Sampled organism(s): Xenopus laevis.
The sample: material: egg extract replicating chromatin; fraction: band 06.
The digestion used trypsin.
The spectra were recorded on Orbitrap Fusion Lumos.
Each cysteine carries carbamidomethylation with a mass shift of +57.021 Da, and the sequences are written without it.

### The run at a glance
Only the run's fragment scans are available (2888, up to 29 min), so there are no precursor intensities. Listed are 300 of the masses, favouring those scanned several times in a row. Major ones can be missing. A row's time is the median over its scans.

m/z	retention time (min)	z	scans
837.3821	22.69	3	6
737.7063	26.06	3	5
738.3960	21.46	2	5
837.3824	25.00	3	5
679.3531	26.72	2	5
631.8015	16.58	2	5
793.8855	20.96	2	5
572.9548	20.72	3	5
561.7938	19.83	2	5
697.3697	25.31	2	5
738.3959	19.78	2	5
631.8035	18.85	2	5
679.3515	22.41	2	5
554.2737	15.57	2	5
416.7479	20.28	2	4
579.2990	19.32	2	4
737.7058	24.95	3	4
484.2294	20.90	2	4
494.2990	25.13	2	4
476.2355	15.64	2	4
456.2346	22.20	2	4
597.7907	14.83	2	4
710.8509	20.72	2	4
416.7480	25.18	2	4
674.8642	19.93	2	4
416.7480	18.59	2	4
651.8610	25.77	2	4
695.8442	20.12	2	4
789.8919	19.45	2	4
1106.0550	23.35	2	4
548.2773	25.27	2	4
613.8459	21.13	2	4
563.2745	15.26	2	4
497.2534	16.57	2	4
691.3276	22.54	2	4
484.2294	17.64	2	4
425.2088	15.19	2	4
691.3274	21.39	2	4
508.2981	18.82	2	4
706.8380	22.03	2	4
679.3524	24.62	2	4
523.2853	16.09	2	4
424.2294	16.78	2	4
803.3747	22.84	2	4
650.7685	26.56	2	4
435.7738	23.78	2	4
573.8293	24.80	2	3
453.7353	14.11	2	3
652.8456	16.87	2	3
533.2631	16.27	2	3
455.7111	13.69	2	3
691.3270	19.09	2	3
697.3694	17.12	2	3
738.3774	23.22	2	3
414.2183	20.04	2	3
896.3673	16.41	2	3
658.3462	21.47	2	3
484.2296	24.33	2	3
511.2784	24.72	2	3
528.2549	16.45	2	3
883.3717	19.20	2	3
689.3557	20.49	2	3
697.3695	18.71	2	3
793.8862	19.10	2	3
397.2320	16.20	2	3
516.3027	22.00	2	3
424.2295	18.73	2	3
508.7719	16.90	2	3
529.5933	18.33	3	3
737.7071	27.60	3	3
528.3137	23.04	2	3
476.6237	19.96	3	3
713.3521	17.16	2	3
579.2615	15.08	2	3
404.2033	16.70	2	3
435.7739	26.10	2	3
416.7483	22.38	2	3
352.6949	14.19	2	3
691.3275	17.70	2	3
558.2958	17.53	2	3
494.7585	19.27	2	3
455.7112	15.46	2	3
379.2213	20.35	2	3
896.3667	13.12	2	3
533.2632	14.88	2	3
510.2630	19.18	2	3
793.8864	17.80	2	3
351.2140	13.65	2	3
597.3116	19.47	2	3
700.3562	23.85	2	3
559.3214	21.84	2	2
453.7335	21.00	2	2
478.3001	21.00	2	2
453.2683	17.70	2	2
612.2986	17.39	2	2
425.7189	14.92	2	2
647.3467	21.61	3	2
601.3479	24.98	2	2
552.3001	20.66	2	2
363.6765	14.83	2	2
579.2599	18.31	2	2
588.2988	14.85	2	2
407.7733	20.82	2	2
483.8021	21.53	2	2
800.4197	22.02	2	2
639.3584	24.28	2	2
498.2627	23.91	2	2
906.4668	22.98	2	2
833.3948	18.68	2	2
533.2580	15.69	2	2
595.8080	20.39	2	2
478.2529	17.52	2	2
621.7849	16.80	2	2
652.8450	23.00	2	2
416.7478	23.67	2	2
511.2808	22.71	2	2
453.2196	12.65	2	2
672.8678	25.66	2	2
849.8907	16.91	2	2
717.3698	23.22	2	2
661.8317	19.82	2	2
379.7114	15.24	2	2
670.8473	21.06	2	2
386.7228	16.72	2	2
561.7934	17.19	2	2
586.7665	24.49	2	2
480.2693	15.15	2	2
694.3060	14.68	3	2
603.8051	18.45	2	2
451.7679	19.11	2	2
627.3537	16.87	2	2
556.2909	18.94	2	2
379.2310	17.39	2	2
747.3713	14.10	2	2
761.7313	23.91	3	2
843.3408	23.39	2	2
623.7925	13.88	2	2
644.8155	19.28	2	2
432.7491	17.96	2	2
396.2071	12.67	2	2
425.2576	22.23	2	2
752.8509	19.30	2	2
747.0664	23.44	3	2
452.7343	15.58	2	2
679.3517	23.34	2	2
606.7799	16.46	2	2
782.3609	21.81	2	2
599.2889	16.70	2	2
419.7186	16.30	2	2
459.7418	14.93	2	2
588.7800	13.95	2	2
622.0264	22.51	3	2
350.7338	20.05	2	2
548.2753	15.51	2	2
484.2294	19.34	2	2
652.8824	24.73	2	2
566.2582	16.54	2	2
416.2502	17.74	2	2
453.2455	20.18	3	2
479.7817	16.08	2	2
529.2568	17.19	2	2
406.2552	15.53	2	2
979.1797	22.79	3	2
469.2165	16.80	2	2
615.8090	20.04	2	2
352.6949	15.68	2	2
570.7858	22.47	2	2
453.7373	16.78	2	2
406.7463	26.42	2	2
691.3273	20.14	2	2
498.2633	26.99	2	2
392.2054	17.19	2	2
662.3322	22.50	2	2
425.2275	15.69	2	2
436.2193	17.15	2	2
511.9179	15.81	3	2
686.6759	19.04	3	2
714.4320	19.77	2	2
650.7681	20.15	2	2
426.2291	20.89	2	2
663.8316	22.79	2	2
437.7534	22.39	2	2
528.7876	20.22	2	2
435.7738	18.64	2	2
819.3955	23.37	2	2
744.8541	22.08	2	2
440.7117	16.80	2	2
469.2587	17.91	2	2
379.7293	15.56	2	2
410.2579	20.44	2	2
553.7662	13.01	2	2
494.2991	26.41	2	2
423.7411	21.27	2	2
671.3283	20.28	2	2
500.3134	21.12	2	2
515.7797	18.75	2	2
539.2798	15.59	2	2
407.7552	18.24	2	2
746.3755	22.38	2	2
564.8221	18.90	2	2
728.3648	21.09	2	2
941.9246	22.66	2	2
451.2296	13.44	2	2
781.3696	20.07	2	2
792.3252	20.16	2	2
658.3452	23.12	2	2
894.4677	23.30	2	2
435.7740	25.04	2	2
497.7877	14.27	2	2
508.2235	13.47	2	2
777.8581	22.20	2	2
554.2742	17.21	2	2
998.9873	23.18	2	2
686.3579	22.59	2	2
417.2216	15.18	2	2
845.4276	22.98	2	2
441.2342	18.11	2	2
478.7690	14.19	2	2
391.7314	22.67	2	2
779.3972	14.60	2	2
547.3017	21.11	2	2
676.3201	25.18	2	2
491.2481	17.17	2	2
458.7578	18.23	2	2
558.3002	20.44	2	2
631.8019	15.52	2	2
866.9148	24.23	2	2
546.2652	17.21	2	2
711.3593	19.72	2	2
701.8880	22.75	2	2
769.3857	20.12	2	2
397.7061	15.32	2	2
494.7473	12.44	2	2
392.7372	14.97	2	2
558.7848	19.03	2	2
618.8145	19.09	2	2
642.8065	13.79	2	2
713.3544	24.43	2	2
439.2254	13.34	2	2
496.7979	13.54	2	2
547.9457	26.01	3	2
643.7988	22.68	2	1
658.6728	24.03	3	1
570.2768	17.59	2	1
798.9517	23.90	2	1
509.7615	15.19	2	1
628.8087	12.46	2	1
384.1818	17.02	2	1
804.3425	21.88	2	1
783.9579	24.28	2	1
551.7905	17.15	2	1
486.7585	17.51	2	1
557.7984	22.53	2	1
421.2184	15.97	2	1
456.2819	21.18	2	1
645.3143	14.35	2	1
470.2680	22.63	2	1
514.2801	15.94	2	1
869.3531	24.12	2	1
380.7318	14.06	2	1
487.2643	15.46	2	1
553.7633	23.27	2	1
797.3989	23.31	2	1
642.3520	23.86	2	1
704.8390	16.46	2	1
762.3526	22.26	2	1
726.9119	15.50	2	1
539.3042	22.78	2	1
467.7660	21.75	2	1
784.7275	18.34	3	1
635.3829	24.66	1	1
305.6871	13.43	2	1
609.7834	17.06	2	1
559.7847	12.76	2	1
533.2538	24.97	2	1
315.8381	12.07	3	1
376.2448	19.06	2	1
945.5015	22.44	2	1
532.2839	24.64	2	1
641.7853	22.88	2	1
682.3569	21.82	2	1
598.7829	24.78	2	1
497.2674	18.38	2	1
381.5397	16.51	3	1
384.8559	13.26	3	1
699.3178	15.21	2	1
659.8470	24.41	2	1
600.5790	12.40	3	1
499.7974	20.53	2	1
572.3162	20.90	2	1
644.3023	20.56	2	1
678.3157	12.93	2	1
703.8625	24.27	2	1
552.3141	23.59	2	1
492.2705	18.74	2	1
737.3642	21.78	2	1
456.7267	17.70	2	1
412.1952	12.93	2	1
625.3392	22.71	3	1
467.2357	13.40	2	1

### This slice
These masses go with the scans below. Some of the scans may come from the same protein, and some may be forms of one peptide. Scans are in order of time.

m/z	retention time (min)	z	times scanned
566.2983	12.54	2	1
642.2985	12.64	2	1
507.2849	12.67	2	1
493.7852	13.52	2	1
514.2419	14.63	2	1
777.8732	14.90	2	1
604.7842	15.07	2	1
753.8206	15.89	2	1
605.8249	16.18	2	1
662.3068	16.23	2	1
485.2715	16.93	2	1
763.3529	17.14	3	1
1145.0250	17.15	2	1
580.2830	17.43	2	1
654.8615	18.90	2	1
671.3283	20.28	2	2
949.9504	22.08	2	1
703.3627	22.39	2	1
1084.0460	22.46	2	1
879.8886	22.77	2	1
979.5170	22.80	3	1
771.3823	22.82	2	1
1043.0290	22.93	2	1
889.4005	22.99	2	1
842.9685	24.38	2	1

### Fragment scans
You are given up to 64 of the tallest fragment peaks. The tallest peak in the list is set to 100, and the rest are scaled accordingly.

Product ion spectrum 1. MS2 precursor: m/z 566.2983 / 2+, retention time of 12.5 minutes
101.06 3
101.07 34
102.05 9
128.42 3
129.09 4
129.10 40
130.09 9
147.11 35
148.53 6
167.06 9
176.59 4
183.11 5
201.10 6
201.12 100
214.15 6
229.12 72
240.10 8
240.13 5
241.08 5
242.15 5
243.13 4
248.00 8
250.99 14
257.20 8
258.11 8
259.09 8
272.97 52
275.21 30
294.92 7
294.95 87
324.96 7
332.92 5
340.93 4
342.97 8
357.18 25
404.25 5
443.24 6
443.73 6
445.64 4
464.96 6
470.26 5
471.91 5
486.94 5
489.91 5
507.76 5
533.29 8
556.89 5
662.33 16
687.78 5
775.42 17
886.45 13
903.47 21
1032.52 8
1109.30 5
Ions assigned: imm(Q) at 101.07, imm(E) at 102.05, y1-H2O at 129.10, y1-NH3 at 130.09, y1 at 147.11, a2 at 201.12, int. QL-CO at 214.15, b2 at 229.12, int. EQ-H2O at 240.10, int. EE-H2O at 241.08, int. QL at 242.15, int. LE at 243.13, y2-H2O at 257.20, int. EQ at 258.11, int. EE at 259.09, y2 at 275.21, b3 at 357.18, y3 at 404.25, y7-H2O++ at 443.24, y7-NH3++ at 443.73, b4 at 470.26, y8-H2O++ at 507.76, y4 at 533.29, y5 at 662.33, y6 at 775.42, y7-NH3 at 886.45, y7 at 903.47, y8 at 1032.52
Proposed peptides:
  VEQLEEEKK 0.99
From: Inner centromere protein A (incenp-a, O13024) (or a close relative)

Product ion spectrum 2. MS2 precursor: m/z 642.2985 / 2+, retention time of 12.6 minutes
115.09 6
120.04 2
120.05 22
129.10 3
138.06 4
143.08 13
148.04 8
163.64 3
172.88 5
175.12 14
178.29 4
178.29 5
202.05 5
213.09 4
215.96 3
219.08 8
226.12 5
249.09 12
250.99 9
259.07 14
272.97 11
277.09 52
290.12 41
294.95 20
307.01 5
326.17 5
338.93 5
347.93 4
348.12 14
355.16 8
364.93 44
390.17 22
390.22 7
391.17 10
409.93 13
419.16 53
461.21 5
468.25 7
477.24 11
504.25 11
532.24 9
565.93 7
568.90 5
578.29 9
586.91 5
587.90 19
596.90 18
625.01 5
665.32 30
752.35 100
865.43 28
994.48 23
Ions assigned: a2 at 115.09, b2 at 143.08, y1 at 175.12, int. AM[Oxidation] at 219.08, b3-CH4SO at 226.12, int. M[Oxidation]E-CO at 249.09, int. M[Oxidation]E-H2O at 259.07, int. M[Oxidation]E at 277.09, b3 at 290.12, int. AM[Oxidation]E at 348.12, b4-CH4SO at 355.16, int. M[Oxidation]EI at 390.17, a4 at 391.17, b4 at 419.16, int. AM[Oxidation]EI at 461.21, b5-CH4SO at 468.25, y4 at 477.24, a5 at 504.25, b5 at 532.24, y5 at 578.29, y6 at 665.32, y7 at 752.35, y8 at 865.43, y9 at 994.48
Proposed peptides:
  AAM[Oxidation]EISSTSSQR 0.99
From: Inner centromere protein A (incenp-a, O13024)

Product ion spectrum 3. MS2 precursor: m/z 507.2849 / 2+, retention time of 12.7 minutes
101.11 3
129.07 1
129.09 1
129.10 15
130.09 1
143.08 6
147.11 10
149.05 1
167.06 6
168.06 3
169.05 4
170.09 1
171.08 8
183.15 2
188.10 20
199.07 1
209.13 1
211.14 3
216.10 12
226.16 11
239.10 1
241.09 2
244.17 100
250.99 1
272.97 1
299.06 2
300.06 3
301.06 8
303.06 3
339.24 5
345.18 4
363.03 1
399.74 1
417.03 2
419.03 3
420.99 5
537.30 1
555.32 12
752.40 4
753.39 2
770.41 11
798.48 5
Ions assigned: imm(K) at 101.11, y1-H2O at 129.10, y1-NH3 at 130.09, y1 at 147.11, int. PL-CO at 183.15, a2 at 188.10, b2-NH3 at 199.07, int. PL at 211.14, b2 at 216.10, y2-H2O at 226.16, y2 at 244.17, int. PLK at 339.24, int. KTD at 345.18, y7++ at 399.74, b5-NH3 at 537.30, int. PLKTD at 555.32, b7-H2O at 752.40, b7-NH3 at 753.39, b7 at 770.41, y7 at 798.48
Proposed peptides:
  NTPLKTDPK 0.90
From: Inner centromere protein A (incenp-a, O13024)

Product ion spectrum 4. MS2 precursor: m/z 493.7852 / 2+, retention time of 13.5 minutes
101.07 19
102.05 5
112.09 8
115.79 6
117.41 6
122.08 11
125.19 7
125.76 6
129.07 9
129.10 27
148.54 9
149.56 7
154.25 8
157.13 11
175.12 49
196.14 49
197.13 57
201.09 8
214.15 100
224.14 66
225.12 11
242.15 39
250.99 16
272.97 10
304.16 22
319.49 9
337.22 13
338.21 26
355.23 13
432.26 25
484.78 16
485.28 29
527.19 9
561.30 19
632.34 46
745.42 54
Ions assigned: a1 at 101.07, imm(E) at 102.05, imm(R-NH3) at 112.09, y1 at 175.12, int. AE at 201.09, a2 at 214.15, b2-H2O at 224.14, b2-NH3 at 225.12, b2 at 242.15, y2 at 304.16, b3-H2O at 337.22, b3-NH3 at 338.21, b3 at 355.23, y3 at 432.26, prec-H2O++ at 484.78, y4 at 561.30, y5 at 632.34, y6 at 745.42
Proposed peptides:
  QLLAEKER 0.99
From: Inner centromere protein A (incenp-a, O13024)

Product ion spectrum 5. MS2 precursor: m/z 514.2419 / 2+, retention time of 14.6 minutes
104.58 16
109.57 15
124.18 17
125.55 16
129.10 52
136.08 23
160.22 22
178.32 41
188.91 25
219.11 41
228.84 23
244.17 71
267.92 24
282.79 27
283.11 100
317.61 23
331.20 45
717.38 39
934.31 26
Ions assigned: y1-H2O at 129.10, imm(Y) at 136.08, y2 at 244.17, a2 at 283.11, y3 at 331.20, y7 at 717.38
Proposed peptides:
  M[Oxidation]YGTIDSPK 0.90
From: Inner centromere protein A (incenp-a, O13024) (or a close relative)

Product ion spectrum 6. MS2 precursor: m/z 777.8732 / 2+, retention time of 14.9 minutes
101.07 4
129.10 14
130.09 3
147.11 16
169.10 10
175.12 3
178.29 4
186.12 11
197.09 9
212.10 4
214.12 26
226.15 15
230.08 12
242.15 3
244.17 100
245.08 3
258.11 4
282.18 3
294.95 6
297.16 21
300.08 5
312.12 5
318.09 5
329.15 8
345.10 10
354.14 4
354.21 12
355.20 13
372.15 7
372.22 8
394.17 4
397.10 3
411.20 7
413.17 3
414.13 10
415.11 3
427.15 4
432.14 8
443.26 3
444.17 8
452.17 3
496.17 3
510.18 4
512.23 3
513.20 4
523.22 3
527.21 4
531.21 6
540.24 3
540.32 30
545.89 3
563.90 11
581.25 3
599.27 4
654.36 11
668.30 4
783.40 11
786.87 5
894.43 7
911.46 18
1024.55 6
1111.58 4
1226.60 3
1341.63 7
Ions assigned: imm(Q) at 101.07, y1-H2O at 129.10, y1-NH3 at 130.09, y1 at 147.11, int. PA at 169.10, a2 at 186.12, b2-NH3 at 197.09, int. NP at 212.10, b2 at 214.12, y2-H2O at 226.15, int. ND at 230.08, int. IQ at 242.15, y2 at 244.17, int. QE at 258.11, int. PAQ at 297.16, int. DDS-H2O at 300.08, b3-NH3 at 312.12, int. DDS at 318.09, b3 at 329.15, int. NDD at 345.10, int. QEN-H2O at 354.14, y3-H2O at 354.21, y3-NH3 at 355.20, int. QEN at 372.15, y3 at 372.22, int. NPAQ at 411.20, b4-NH3 at 427.15, int. NDDS at 432.14, y4 at 443.26, b4 at 444.17, b5-H2O at 513.20, b5 at 531.21, y5 at 540.32, y6 at 654.36, y7 at 783.40, y8-NH3 at 894.43, y8 at 911.46, y9 at 1024.55, y10 at 1111.58, y11 at 1226.60, y12 at 1341.63
Proposed peptides:
  VNDDSIQENPAQPK 0.99
From: a variant or close relative of Inner centromere protein A (incenp-a, O13024)

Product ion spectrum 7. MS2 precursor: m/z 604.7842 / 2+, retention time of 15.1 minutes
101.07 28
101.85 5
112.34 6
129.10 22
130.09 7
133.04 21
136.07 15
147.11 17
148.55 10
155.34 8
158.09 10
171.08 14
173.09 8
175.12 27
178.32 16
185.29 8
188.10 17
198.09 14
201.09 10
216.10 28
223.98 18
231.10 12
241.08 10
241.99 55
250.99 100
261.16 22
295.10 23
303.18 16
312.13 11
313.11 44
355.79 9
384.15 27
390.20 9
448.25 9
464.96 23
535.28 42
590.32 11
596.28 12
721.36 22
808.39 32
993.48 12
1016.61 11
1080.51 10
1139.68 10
Ions assigned: a1 at 101.07, y1-NH3 at 158.09, y1 at 175.12, a2 at 188.10, b2-H2O at 198.09, b2 at 216.10, b3-H2O at 312.13, b3-NH3 at 313.11, b4-NH3 at 384.15, y4 at 448.25, y5 at 535.28, y6 at 721.36, y7 at 808.39, y9 at 993.48, y10 at 1080.51
Proposed peptides:
  QSNASWSSSVR 0.99
From: Inner centromere protein A (incenp-a, O13024)

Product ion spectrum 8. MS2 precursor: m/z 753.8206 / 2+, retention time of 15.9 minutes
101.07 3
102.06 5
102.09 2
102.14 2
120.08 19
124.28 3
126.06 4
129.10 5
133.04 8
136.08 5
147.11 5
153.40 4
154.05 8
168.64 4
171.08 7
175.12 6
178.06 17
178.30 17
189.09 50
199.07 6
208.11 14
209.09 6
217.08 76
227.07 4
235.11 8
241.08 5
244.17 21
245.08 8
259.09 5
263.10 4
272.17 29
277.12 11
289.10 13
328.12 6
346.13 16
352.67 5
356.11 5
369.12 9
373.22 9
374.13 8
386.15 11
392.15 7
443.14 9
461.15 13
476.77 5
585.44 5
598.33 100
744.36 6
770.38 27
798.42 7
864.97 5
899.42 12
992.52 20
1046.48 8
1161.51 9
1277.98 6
Ions assigned: imm(Q) at 101.07, imm(E) at 102.06, imm(F) at 120.08, y1 at 175.12, a2 at 189.09, b2-H2O at 199.07, b2 at 217.08, int. ED-H2O at 227.07, int. DF-CO at 235.11, int. EE-H2O at 241.08, int. ED at 245.08, int. EE at 259.09, int. DF at 263.10, y2 at 272.17, int. FE at 277.12, b3-H2O at 328.12, b3 at 346.13, y3 at 373.22, int. EDF-H2O at 374.13, int. EDF at 392.15, b4-H2O at 443.14, b4 at 461.15, y5 at 598.33, y7 at 770.38, y8 at 899.42, y9 at 1046.48, y10 at 1161.51
Proposed peptides:
  SEEDFEGDPQTPR 0.99
From: Origin recognition complex subunit 1 (orc1.L, P70049)

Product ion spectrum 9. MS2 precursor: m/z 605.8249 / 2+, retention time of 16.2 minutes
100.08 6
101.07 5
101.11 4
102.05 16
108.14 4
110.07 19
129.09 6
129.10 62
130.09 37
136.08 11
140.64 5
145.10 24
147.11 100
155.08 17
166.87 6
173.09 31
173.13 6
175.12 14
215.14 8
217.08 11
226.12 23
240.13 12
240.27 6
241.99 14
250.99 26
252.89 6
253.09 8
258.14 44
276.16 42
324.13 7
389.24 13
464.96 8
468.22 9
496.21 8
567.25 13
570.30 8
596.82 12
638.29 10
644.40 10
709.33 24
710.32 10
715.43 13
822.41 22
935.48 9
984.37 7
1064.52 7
Ions assigned: imm(K) at 101.11, imm(E) at 102.05, imm(H) at 110.07, y1-H2O at 129.10, y1-NH3 at 130.09, a2 at 145.10, y1 at 147.11, b2-H2O at 155.08, b2 at 173.09, b3-H2O at 226.12, int. DH at 253.09, y2-H2O at 258.14, y2 at 276.16, y3 at 389.24, a5 at 468.22, b5 at 496.21, b6 at 567.25, prec-H2O++ at 596.82, b7 at 638.29, y6 at 644.40, b8 at 709.33, y7 at 715.43, b9 at 822.41
Proposed peptides:
  ATADHAAALLEK 0.99
From: Origin recognition complex subunit 1 (orc1.L, P70049)

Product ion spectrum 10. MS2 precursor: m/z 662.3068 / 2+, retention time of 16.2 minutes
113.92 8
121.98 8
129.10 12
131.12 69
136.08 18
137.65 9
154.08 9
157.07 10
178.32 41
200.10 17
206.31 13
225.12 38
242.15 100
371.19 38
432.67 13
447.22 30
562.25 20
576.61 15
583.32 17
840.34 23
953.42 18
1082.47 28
Ions assigned: y1-H2O at 129.10, imm(Y) at 136.08, b2-NH3 at 225.12, b2 at 242.15, b3 at 371.19, y4 at 447.22, y5 at 562.25, y7 at 840.34, y8 at 953.42, y9 at 1082.47
Proposed peptides:
  LQELYDDGNEK 0.99
From: Origin recognition complex subunit 1 (orc1.L, P70049)

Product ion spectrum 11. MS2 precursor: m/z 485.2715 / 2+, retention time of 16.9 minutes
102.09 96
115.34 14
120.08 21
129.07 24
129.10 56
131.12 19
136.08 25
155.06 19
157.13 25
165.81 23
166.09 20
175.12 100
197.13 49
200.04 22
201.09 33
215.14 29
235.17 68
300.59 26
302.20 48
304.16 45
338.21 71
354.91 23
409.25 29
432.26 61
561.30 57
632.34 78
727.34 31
Compared with scan 4, the neutral mass is about 17.03 Da lighter. Recurring here: scan 4's y1, y2, y3, y4 and y5. Moved by the same mass: that scan's b3 to 338.21.
Ions assigned: y1 at 175.12, a2 at 197.13, int. AE at 201.09, y2 at 304.16, b3 at 338.21, b4 at 409.25, y3 at 432.26, y4 at 561.30, y5 at 632.34
Proposed peptides:
  [Gln->pyro-Glu]-QLLAEKER 0.99
From: Inner centromere protein A (incenp-a, O13024)

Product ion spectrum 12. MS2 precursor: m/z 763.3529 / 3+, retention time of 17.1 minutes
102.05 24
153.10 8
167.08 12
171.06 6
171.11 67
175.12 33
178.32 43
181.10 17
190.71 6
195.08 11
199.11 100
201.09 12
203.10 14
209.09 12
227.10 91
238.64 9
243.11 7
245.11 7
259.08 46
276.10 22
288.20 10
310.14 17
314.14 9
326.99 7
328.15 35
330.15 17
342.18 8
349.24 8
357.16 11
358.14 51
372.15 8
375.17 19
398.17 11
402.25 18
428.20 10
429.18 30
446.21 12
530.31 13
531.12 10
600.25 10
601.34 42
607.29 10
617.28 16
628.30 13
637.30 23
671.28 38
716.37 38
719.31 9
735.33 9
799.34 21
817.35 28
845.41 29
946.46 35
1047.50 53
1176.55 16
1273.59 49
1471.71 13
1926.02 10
Ions assigned: imm(E) at 102.05, int. VA at 171.11, y1 at 175.12, int. PT-H2O at 181.10, int. PT at 199.11, int. AE at 201.09, int. TT at 203.10, int. EP-H2O at 209.09, int. EP at 227.10, int. QN at 243.11, b2-NH3 at 259.08, b2 at 276.10, y2 at 288.20, int. EPT-H2O at 310.14, int. EPT at 328.15, int. VAGN at 342.18, b3-H2O at 357.16, b3-NH3 at 358.14, int. GNAE at 372.15, b3 at 375.17, y3 at 402.25, b4-H2O at 428.20, b4-NH3 at 429.18, b4 at 446.21, y4 at 530.31, b6-NH3 at 600.25, y5 at 601.34, b6 at 617.28, y11-H2O++ at 628.30, y11++ at 637.30, b7-NH3 at 671.28, y6 at 716.37, b8-H2O at 799.34, b8 at 817.35, y7 at 845.41, y8 at 946.46, y9 at 1047.50, y10 at 1176.55, y11 at 1273.59, y13 at 1471.71
Proposed peptides:
  QM[Oxidation]VAGNAEPTPETTEDAQNIR 0.99
From: Inner centromere protein A (incenp-a, O13024)

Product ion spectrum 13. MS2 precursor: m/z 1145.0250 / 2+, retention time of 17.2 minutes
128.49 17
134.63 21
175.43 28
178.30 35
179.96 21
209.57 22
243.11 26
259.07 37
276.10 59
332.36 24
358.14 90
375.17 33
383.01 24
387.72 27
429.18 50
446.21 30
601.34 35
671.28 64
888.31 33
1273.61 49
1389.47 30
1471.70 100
Ions assigned: b2-NH3 at 259.07, b2 at 276.10, b3-NH3 at 358.14, b3 at 375.17, b4-NH3 at 429.18, b4 at 446.21, y5 at 601.34, b7-NH3 at 671.28, y11 at 1273.61, y13 at 1471.70
Proposed peptides:
  QM[Oxidation]VAGNAEPTPETTEDAQNIR picked at isotope +1 0.85
From: Inner centromere protein A (incenp-a, O13024)

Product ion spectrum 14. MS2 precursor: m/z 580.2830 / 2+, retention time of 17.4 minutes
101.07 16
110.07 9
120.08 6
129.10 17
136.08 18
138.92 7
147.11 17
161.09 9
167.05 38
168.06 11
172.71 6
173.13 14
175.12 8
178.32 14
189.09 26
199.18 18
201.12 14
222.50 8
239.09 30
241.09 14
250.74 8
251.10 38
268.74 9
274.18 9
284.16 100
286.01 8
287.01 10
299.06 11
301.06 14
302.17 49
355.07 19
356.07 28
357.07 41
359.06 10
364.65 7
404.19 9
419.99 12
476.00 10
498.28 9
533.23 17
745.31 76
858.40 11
Ions assigned: a2 at 161.09, b2 at 189.09, a3 at 274.18, b3-H2O at 284.16, b3 at 302.17, y6-NH3++ at 364.65, y3 at 404.19, y4 at 533.23, y6 at 745.31, y7 at 858.40
Proposed peptides:
  TSILPDENRD 0.99
From: Inner centromere protein A (incenp-a, O13024) (or a close relative)

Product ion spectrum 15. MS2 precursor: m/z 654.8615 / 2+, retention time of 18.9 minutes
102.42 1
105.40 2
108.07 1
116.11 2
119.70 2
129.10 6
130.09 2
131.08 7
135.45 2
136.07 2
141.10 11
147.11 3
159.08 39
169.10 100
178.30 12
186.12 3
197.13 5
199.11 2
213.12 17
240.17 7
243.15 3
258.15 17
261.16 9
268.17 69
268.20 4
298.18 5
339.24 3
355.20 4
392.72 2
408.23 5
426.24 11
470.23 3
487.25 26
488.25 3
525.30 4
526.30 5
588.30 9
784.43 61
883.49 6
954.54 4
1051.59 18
Ions assigned: y1-H2O at 129.10, y1-NH3 at 130.09, a2 at 131.08, int. PA-CO at 141.10, y1 at 147.11, b2 at 159.08, int. PA at 169.10, int. VP at 197.13, int. TP at 199.11, y2-H2O at 243.15, b3 at 258.15, y2 at 261.16, int. AVP at 268.17, int. PVT at 298.18, b4 at 355.20, y7++ at 392.72, b5-H2O at 408.23, b5 at 426.24, y4-NH3 at 470.23, y4 at 487.25, b6 at 525.30, y10++ at 526.30, y5 at 588.30, y7 at 784.43, y8 at 883.49, y9 at 954.54, y10 at 1051.59
Proposed peptides:
  SAVPAVPVTPENK 0.99
From: Inner centromere protein A (incenp-a, O13024)

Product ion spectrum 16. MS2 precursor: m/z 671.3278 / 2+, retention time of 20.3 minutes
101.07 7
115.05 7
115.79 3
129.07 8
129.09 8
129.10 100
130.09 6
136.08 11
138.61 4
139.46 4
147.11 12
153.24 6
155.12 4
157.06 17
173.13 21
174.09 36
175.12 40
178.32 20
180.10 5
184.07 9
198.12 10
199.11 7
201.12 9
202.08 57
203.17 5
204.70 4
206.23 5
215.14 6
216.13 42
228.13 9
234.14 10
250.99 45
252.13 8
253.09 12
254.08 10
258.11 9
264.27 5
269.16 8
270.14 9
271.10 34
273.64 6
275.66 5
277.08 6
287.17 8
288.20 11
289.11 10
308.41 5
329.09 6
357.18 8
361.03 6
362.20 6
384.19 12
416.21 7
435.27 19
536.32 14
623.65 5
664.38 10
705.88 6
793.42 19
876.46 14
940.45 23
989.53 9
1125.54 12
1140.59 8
Ions assigned: imm(Q) at 101.07, a2 at 174.09, y1 at 175.12, b2-H2O at 184.07, b2 at 202.08, b3-H2O at 271.10, y2 at 288.20, b3 at 289.11, b4-H2O at 384.19, y3 at 435.27, y4 at 536.32, y5 at 664.38, y6 at 793.42, y7-CH4SO at 876.46, y7 at 940.45, y9 at 1140.59
Proposed peptides:
  NSSLM[Oxidation]EQTFLR 0.99
From: Origin recognition complex subunit 1 (orc1.L, P70049)
Likely co-fragmented peptide: SKAEAESLYQSK, 2+, precursor 670.84. Ions: y1 at 147.11, b2 at 216.13, y2 at 234.14, b3 at 287.17, y3 at 362.20, b4 at 416.21, y10 at 1125.54

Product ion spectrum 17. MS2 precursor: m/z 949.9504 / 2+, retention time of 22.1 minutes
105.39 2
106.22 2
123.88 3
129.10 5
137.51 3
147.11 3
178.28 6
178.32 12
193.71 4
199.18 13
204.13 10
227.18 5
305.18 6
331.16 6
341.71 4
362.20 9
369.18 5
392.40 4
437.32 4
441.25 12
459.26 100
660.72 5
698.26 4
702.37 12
Ions assigned: y1-H2O at 129.10, y1 at 147.11, a2 at 199.18, y2 at 204.13, b2 at 227.18, y3 at 305.18, y4 at 362.20, y5-H2O at 441.25, y5 at 459.26, y8 at 702.37
Proposed peptides:
  LLDGTGGCM[Oxidation]YISGVPGTGK 0.90
From: Origin recognition complex subunit 1 (orc1.L, P70049)

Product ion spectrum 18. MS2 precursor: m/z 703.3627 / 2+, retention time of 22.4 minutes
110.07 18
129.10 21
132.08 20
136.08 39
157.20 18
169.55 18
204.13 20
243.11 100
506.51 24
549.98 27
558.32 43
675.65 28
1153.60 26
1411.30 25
Ions assigned: y1-H2O at 129.10, y2 at 204.13, b2 at 243.11, y6 at 558.32
Proposed peptides:
  NQLLM[Oxidation]MTPGSIGK 0.60
  NQLLMM[Oxidation]TPGSIGK 0.30
The site of the modification is ambiguous.
From: Inner centromere protein A (incenp-a, O13024)

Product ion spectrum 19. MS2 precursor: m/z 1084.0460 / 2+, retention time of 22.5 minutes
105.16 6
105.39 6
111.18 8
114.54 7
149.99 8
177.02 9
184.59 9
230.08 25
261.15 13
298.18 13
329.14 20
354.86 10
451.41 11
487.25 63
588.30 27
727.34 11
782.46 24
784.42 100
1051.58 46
Compared with scan 15, this peptide measures about 858.37 Da heavier. Shared peaks include that scan's y2, y4, y5, y7 and y10.
Ions assigned: b2 at 230.08, y2 at 261.15, int. PVT at 298.18, b3 at 329.14, y4 at 487.25, y5 at 588.30, y7 at 784.42, y10 at 1051.58
Proposed peptides:
  DNVSETVNSAVPAVPVTPENK 0.90
From: Inner centromere protein A (incenp-a, O13024)

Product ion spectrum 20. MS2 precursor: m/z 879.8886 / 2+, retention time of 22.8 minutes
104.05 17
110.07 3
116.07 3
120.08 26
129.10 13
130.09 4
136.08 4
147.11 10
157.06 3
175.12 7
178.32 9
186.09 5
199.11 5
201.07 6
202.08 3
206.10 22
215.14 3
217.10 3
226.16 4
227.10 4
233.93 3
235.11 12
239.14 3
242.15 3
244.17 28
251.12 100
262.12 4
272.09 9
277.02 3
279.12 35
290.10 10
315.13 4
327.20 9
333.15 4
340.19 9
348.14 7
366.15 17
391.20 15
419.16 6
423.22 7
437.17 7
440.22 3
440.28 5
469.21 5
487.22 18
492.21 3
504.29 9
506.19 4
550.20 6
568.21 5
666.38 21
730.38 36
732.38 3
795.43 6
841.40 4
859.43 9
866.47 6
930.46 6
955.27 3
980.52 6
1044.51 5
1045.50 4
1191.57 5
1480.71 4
Ions assigned: imm(M) at 104.05, imm(F) at 120.08, y1-H2O at 129.10, y1-NH3 at 130.09, y1 at 147.11, int. NA at 186.09, int. EP-CO at 199.11, int. FS-H2O at 217.10, y2-H2O at 226.16, int. EP at 227.10, int. FS at 235.11, y2 at 244.17, a2 at 251.12, int. FN at 262.12, int. SSD-H2O at 272.09, b2 at 279.12, int. SSD at 290.10, int. NAE at 315.13, y3-CH4SO at 327.20, int. FNA at 333.15, int. PEL at 340.19, b3-H2O at 348.14, b3 at 366.15, y3 at 391.20, int. FSSD at 437.17, y4-CH4SO at 440.28, int. PELM[Oxidation] at 487.22, y4 at 504.29, b5-H2O at 550.20, b5 at 568.21, y6-CH4SO at 666.38, y6 at 730.38, y7-CH4SO at 795.43, y7 at 859.43, y8 at 930.46, y9 at 1044.51, y10 at 1191.57
Proposed peptides:
  MFSSDFNAEPELM[Oxidation]PK 0.99
From: Inner centromere protein A (incenp-a, O13024) (or a close relative)

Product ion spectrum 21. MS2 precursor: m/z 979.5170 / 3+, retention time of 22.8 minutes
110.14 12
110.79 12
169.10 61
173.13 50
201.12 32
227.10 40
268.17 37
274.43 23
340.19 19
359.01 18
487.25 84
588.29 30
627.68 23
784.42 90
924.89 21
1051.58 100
Ions assigned: int. PA at 169.10, a2 at 173.13, b2 at 201.12, int. PE at 227.10, int. AVP at 268.17, int. PEI at 340.19, y4 at 487.25, y5 at 588.29, y7 at 784.42, y10 at 1051.58
Proposed peptides:
  TVPEITKDNVSETVNSAVPAVPVTPENK picked at isotope +1 0.60
From: Inner centromere protein A (incenp-a, O13024), if the peptide is right

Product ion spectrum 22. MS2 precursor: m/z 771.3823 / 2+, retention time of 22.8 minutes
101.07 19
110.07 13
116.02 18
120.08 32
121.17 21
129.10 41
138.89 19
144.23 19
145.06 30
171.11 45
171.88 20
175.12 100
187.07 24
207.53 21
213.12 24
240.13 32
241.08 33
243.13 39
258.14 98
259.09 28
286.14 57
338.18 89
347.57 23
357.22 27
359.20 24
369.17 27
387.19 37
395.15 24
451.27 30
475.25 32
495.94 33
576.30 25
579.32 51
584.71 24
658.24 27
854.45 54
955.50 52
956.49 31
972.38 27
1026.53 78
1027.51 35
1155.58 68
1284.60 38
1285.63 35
Ions assigned: imm(Q) at 101.07, imm(F) at 120.08, b2 at 145.06, int. GL at 171.11, y1 at 175.12, b3-H2O at 240.13, int. EE-H2O at 241.08, int. LE at 243.13, b3 at 258.14, int. EE at 259.09, y2 at 338.18, b4-H2O at 369.17, b4 at 387.19, y3 at 451.27, y4 at 579.32, y6 at 854.45, y7 at 955.50, y8 at 1026.53, y9 at 1155.58
Proposed peptides:
  SGLEEATFQQIYR 0.99
From: Origin recognition complex subunit 1 (orc1.L, P70049)

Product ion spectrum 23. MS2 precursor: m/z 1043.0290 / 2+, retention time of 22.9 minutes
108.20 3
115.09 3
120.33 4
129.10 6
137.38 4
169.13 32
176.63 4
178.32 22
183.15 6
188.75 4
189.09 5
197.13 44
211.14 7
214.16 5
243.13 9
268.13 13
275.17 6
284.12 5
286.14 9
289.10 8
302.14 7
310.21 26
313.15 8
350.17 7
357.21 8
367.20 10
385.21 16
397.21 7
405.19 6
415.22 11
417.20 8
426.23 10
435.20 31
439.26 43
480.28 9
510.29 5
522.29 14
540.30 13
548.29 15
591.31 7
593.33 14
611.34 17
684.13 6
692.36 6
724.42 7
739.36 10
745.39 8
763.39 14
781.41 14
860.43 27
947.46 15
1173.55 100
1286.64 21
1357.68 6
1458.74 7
Ions assigned: y1-H2O at 129.10, int. PV-CO at 169.13, int. LP-CO at 183.15, b2 at 189.09, int. PV at 197.13, int. LP at 211.14, int. LE at 243.13, b3-H2O at 268.13, y2 at 275.17, int. ETA-H2O at 284.12, b3 at 286.14, int. CQ at 289.10, int. ETA at 302.14, int. PVL at 310.21, int. PSQ at 313.15, a4 at 357.21, b4-H2O at 367.20, b4 at 385.21, int. LETA at 415.22, int. PSQI at 426.23, y3 at 435.20, int. PVLE at 439.26, b5-H2O at 480.28, int. PVLET at 540.30, y4 at 548.29, int. PVLETA at 611.34, b8-H2O at 781.41, y7 at 860.43, y8 at 947.46, y10 at 1173.55, y11 at 1286.64, y12 at 1357.68, y13 at 1458.74
Proposed peptides:
  STPVLETALPESPSQICQK 0.99
From: Inner centromere protein A (incenp-a, O13024)

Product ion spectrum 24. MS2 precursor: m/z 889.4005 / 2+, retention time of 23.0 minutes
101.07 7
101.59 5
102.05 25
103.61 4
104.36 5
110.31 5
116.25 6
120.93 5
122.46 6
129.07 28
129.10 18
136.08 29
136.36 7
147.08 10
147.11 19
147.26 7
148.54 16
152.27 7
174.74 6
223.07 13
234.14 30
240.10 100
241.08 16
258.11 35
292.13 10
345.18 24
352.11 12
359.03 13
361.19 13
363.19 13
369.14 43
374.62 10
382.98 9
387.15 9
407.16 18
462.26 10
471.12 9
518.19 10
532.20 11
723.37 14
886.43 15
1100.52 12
Ions assigned: imm(Q) at 101.07, a1 at 102.05, y1-H2O at 129.10, imm(Y) at 136.08, y1 at 147.11, y2 at 234.14, b2-H2O at 240.10, b2-NH3 at 241.08, b2 at 258.11, int. YQ at 292.13, y3-H2O at 345.18, int. NFV at 361.19, y3 at 363.19, b3-H2O at 369.14, b3 at 387.15, int. YQD at 407.16, y4 at 462.26, b4-H2O at 532.20, y6 at 723.37, y7 at 886.43, y9 at 1100.52
Proposed peptides:
  EQEYQDVYNFVESK 0.99
From: Origin recognition complex subunit 1 (orc1.L, P70049)

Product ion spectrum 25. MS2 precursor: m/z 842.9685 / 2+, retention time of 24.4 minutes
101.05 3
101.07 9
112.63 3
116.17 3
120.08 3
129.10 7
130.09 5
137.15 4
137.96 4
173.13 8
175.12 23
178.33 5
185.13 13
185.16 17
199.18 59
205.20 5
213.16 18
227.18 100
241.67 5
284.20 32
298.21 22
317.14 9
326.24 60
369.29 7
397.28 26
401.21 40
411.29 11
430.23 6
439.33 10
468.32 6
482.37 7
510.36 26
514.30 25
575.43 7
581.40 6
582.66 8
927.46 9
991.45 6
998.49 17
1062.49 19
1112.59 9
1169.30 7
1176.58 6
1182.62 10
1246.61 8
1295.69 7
Ions assigned: y1 at 175.12, int. LA at 185.13, int. IV-CO at 185.16, a2 at 199.18, int. IV at 213.16, b2 at 227.18, int. VLA at 284.20, int. LAI at 298.21, b3 at 326.24, int. IVLA at 397.28, y3 at 401.21, b4 at 439.33, a5 at 482.37, b5 at 510.36, y4 at 514.30, y8 at 991.45, y9-CH4SO at 998.49, y9 at 1062.49, y11 at 1246.61, y12-CH4SO at 1295.69
Proposed peptides:
  LIVLAIANTM[Oxidation]DLPER 0.99
From: Origin recognition complex subunit 1 (orc1.L, P70049)

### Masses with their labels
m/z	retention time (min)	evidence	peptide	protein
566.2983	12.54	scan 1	VEQLEEEKK	incenp-a (or a close relative)
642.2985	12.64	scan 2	AAM[Oxidation]EISSTSSQR	incenp-a
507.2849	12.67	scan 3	NTPLKTDPK	incenp-a
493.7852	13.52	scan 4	QLLAEKER	incenp-a
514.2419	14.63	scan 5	M[Oxidation]YGTIDSPK	incenp-a (or a close relative)
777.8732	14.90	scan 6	VNDDSIQENPAQPK	a variant or close relative of incenp-a
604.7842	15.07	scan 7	QSNASWSSSVR	incenp-a
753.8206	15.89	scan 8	SEEDFEGDPQTPR	orc1.L
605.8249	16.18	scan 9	ATADHAAALLEK	orc1.L
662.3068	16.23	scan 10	LQELYDDGNEK	orc1.L
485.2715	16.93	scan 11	[Gln->pyro-Glu]-QLLAEKER	incenp-a
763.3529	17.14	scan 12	QM[Oxidation]VAGNAEPTPETTEDAQNIR	incenp-a
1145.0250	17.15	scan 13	QM[Oxidation]VAGNAEPTPETTEDAQNIR picked at isotope +1	incenp-a
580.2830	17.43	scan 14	TSILPDENRD	incenp-a (or a close relative)
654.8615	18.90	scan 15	SAVPAVPVTPENK	incenp-a
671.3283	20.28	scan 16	NSSLM[Oxidation]EQTFLR	orc1.L
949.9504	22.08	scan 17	LLDGTGGCM[Oxidation]YISGVPGTGK	orc1.L
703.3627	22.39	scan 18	NQLLM[Oxidation]MTPGSIGK (site uncertain)	incenp-a
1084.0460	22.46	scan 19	DNVSETVNSAVPAVPVTPENK	incenp-a
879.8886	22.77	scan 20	MFSSDFNAEPELM[Oxidation]PK	incenp-a (or a close relative)
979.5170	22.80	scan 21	TVPEITKDNVSETVNSAVPAVPVTPENK picked at isotope +1 (uncertain)	incenp-a, if the peptide is right
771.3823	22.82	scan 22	SGLEEATFQQIYR	orc1.L
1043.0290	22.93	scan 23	STPVLETALPESPSQICQK	incenp-a
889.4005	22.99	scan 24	EQEYQDVYNFVESK	orc1.L
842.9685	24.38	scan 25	LIVLAIANTM[Oxidation]DLPER	orc1.L

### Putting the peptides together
- Scans 1, 2, 3, 4, 5, 6, 7, 11, 12, 13, 14, 15, 18, 19, 20 and 23: 14 peptides of Inner centromere protein A (incenp-a, O13024) or of its close relatives. Scan 21 may belong here too.
- Scans 8, 9, 10, 16, 17, 22, 24 and 25: 8 peptides of Origin recognition complex subunit 1 (orc1.L, P70049). These scans cover residues 68-78, 391-403, 534-566, 618-629, 673-687, 794-804 and 813-825 of its 886 residues.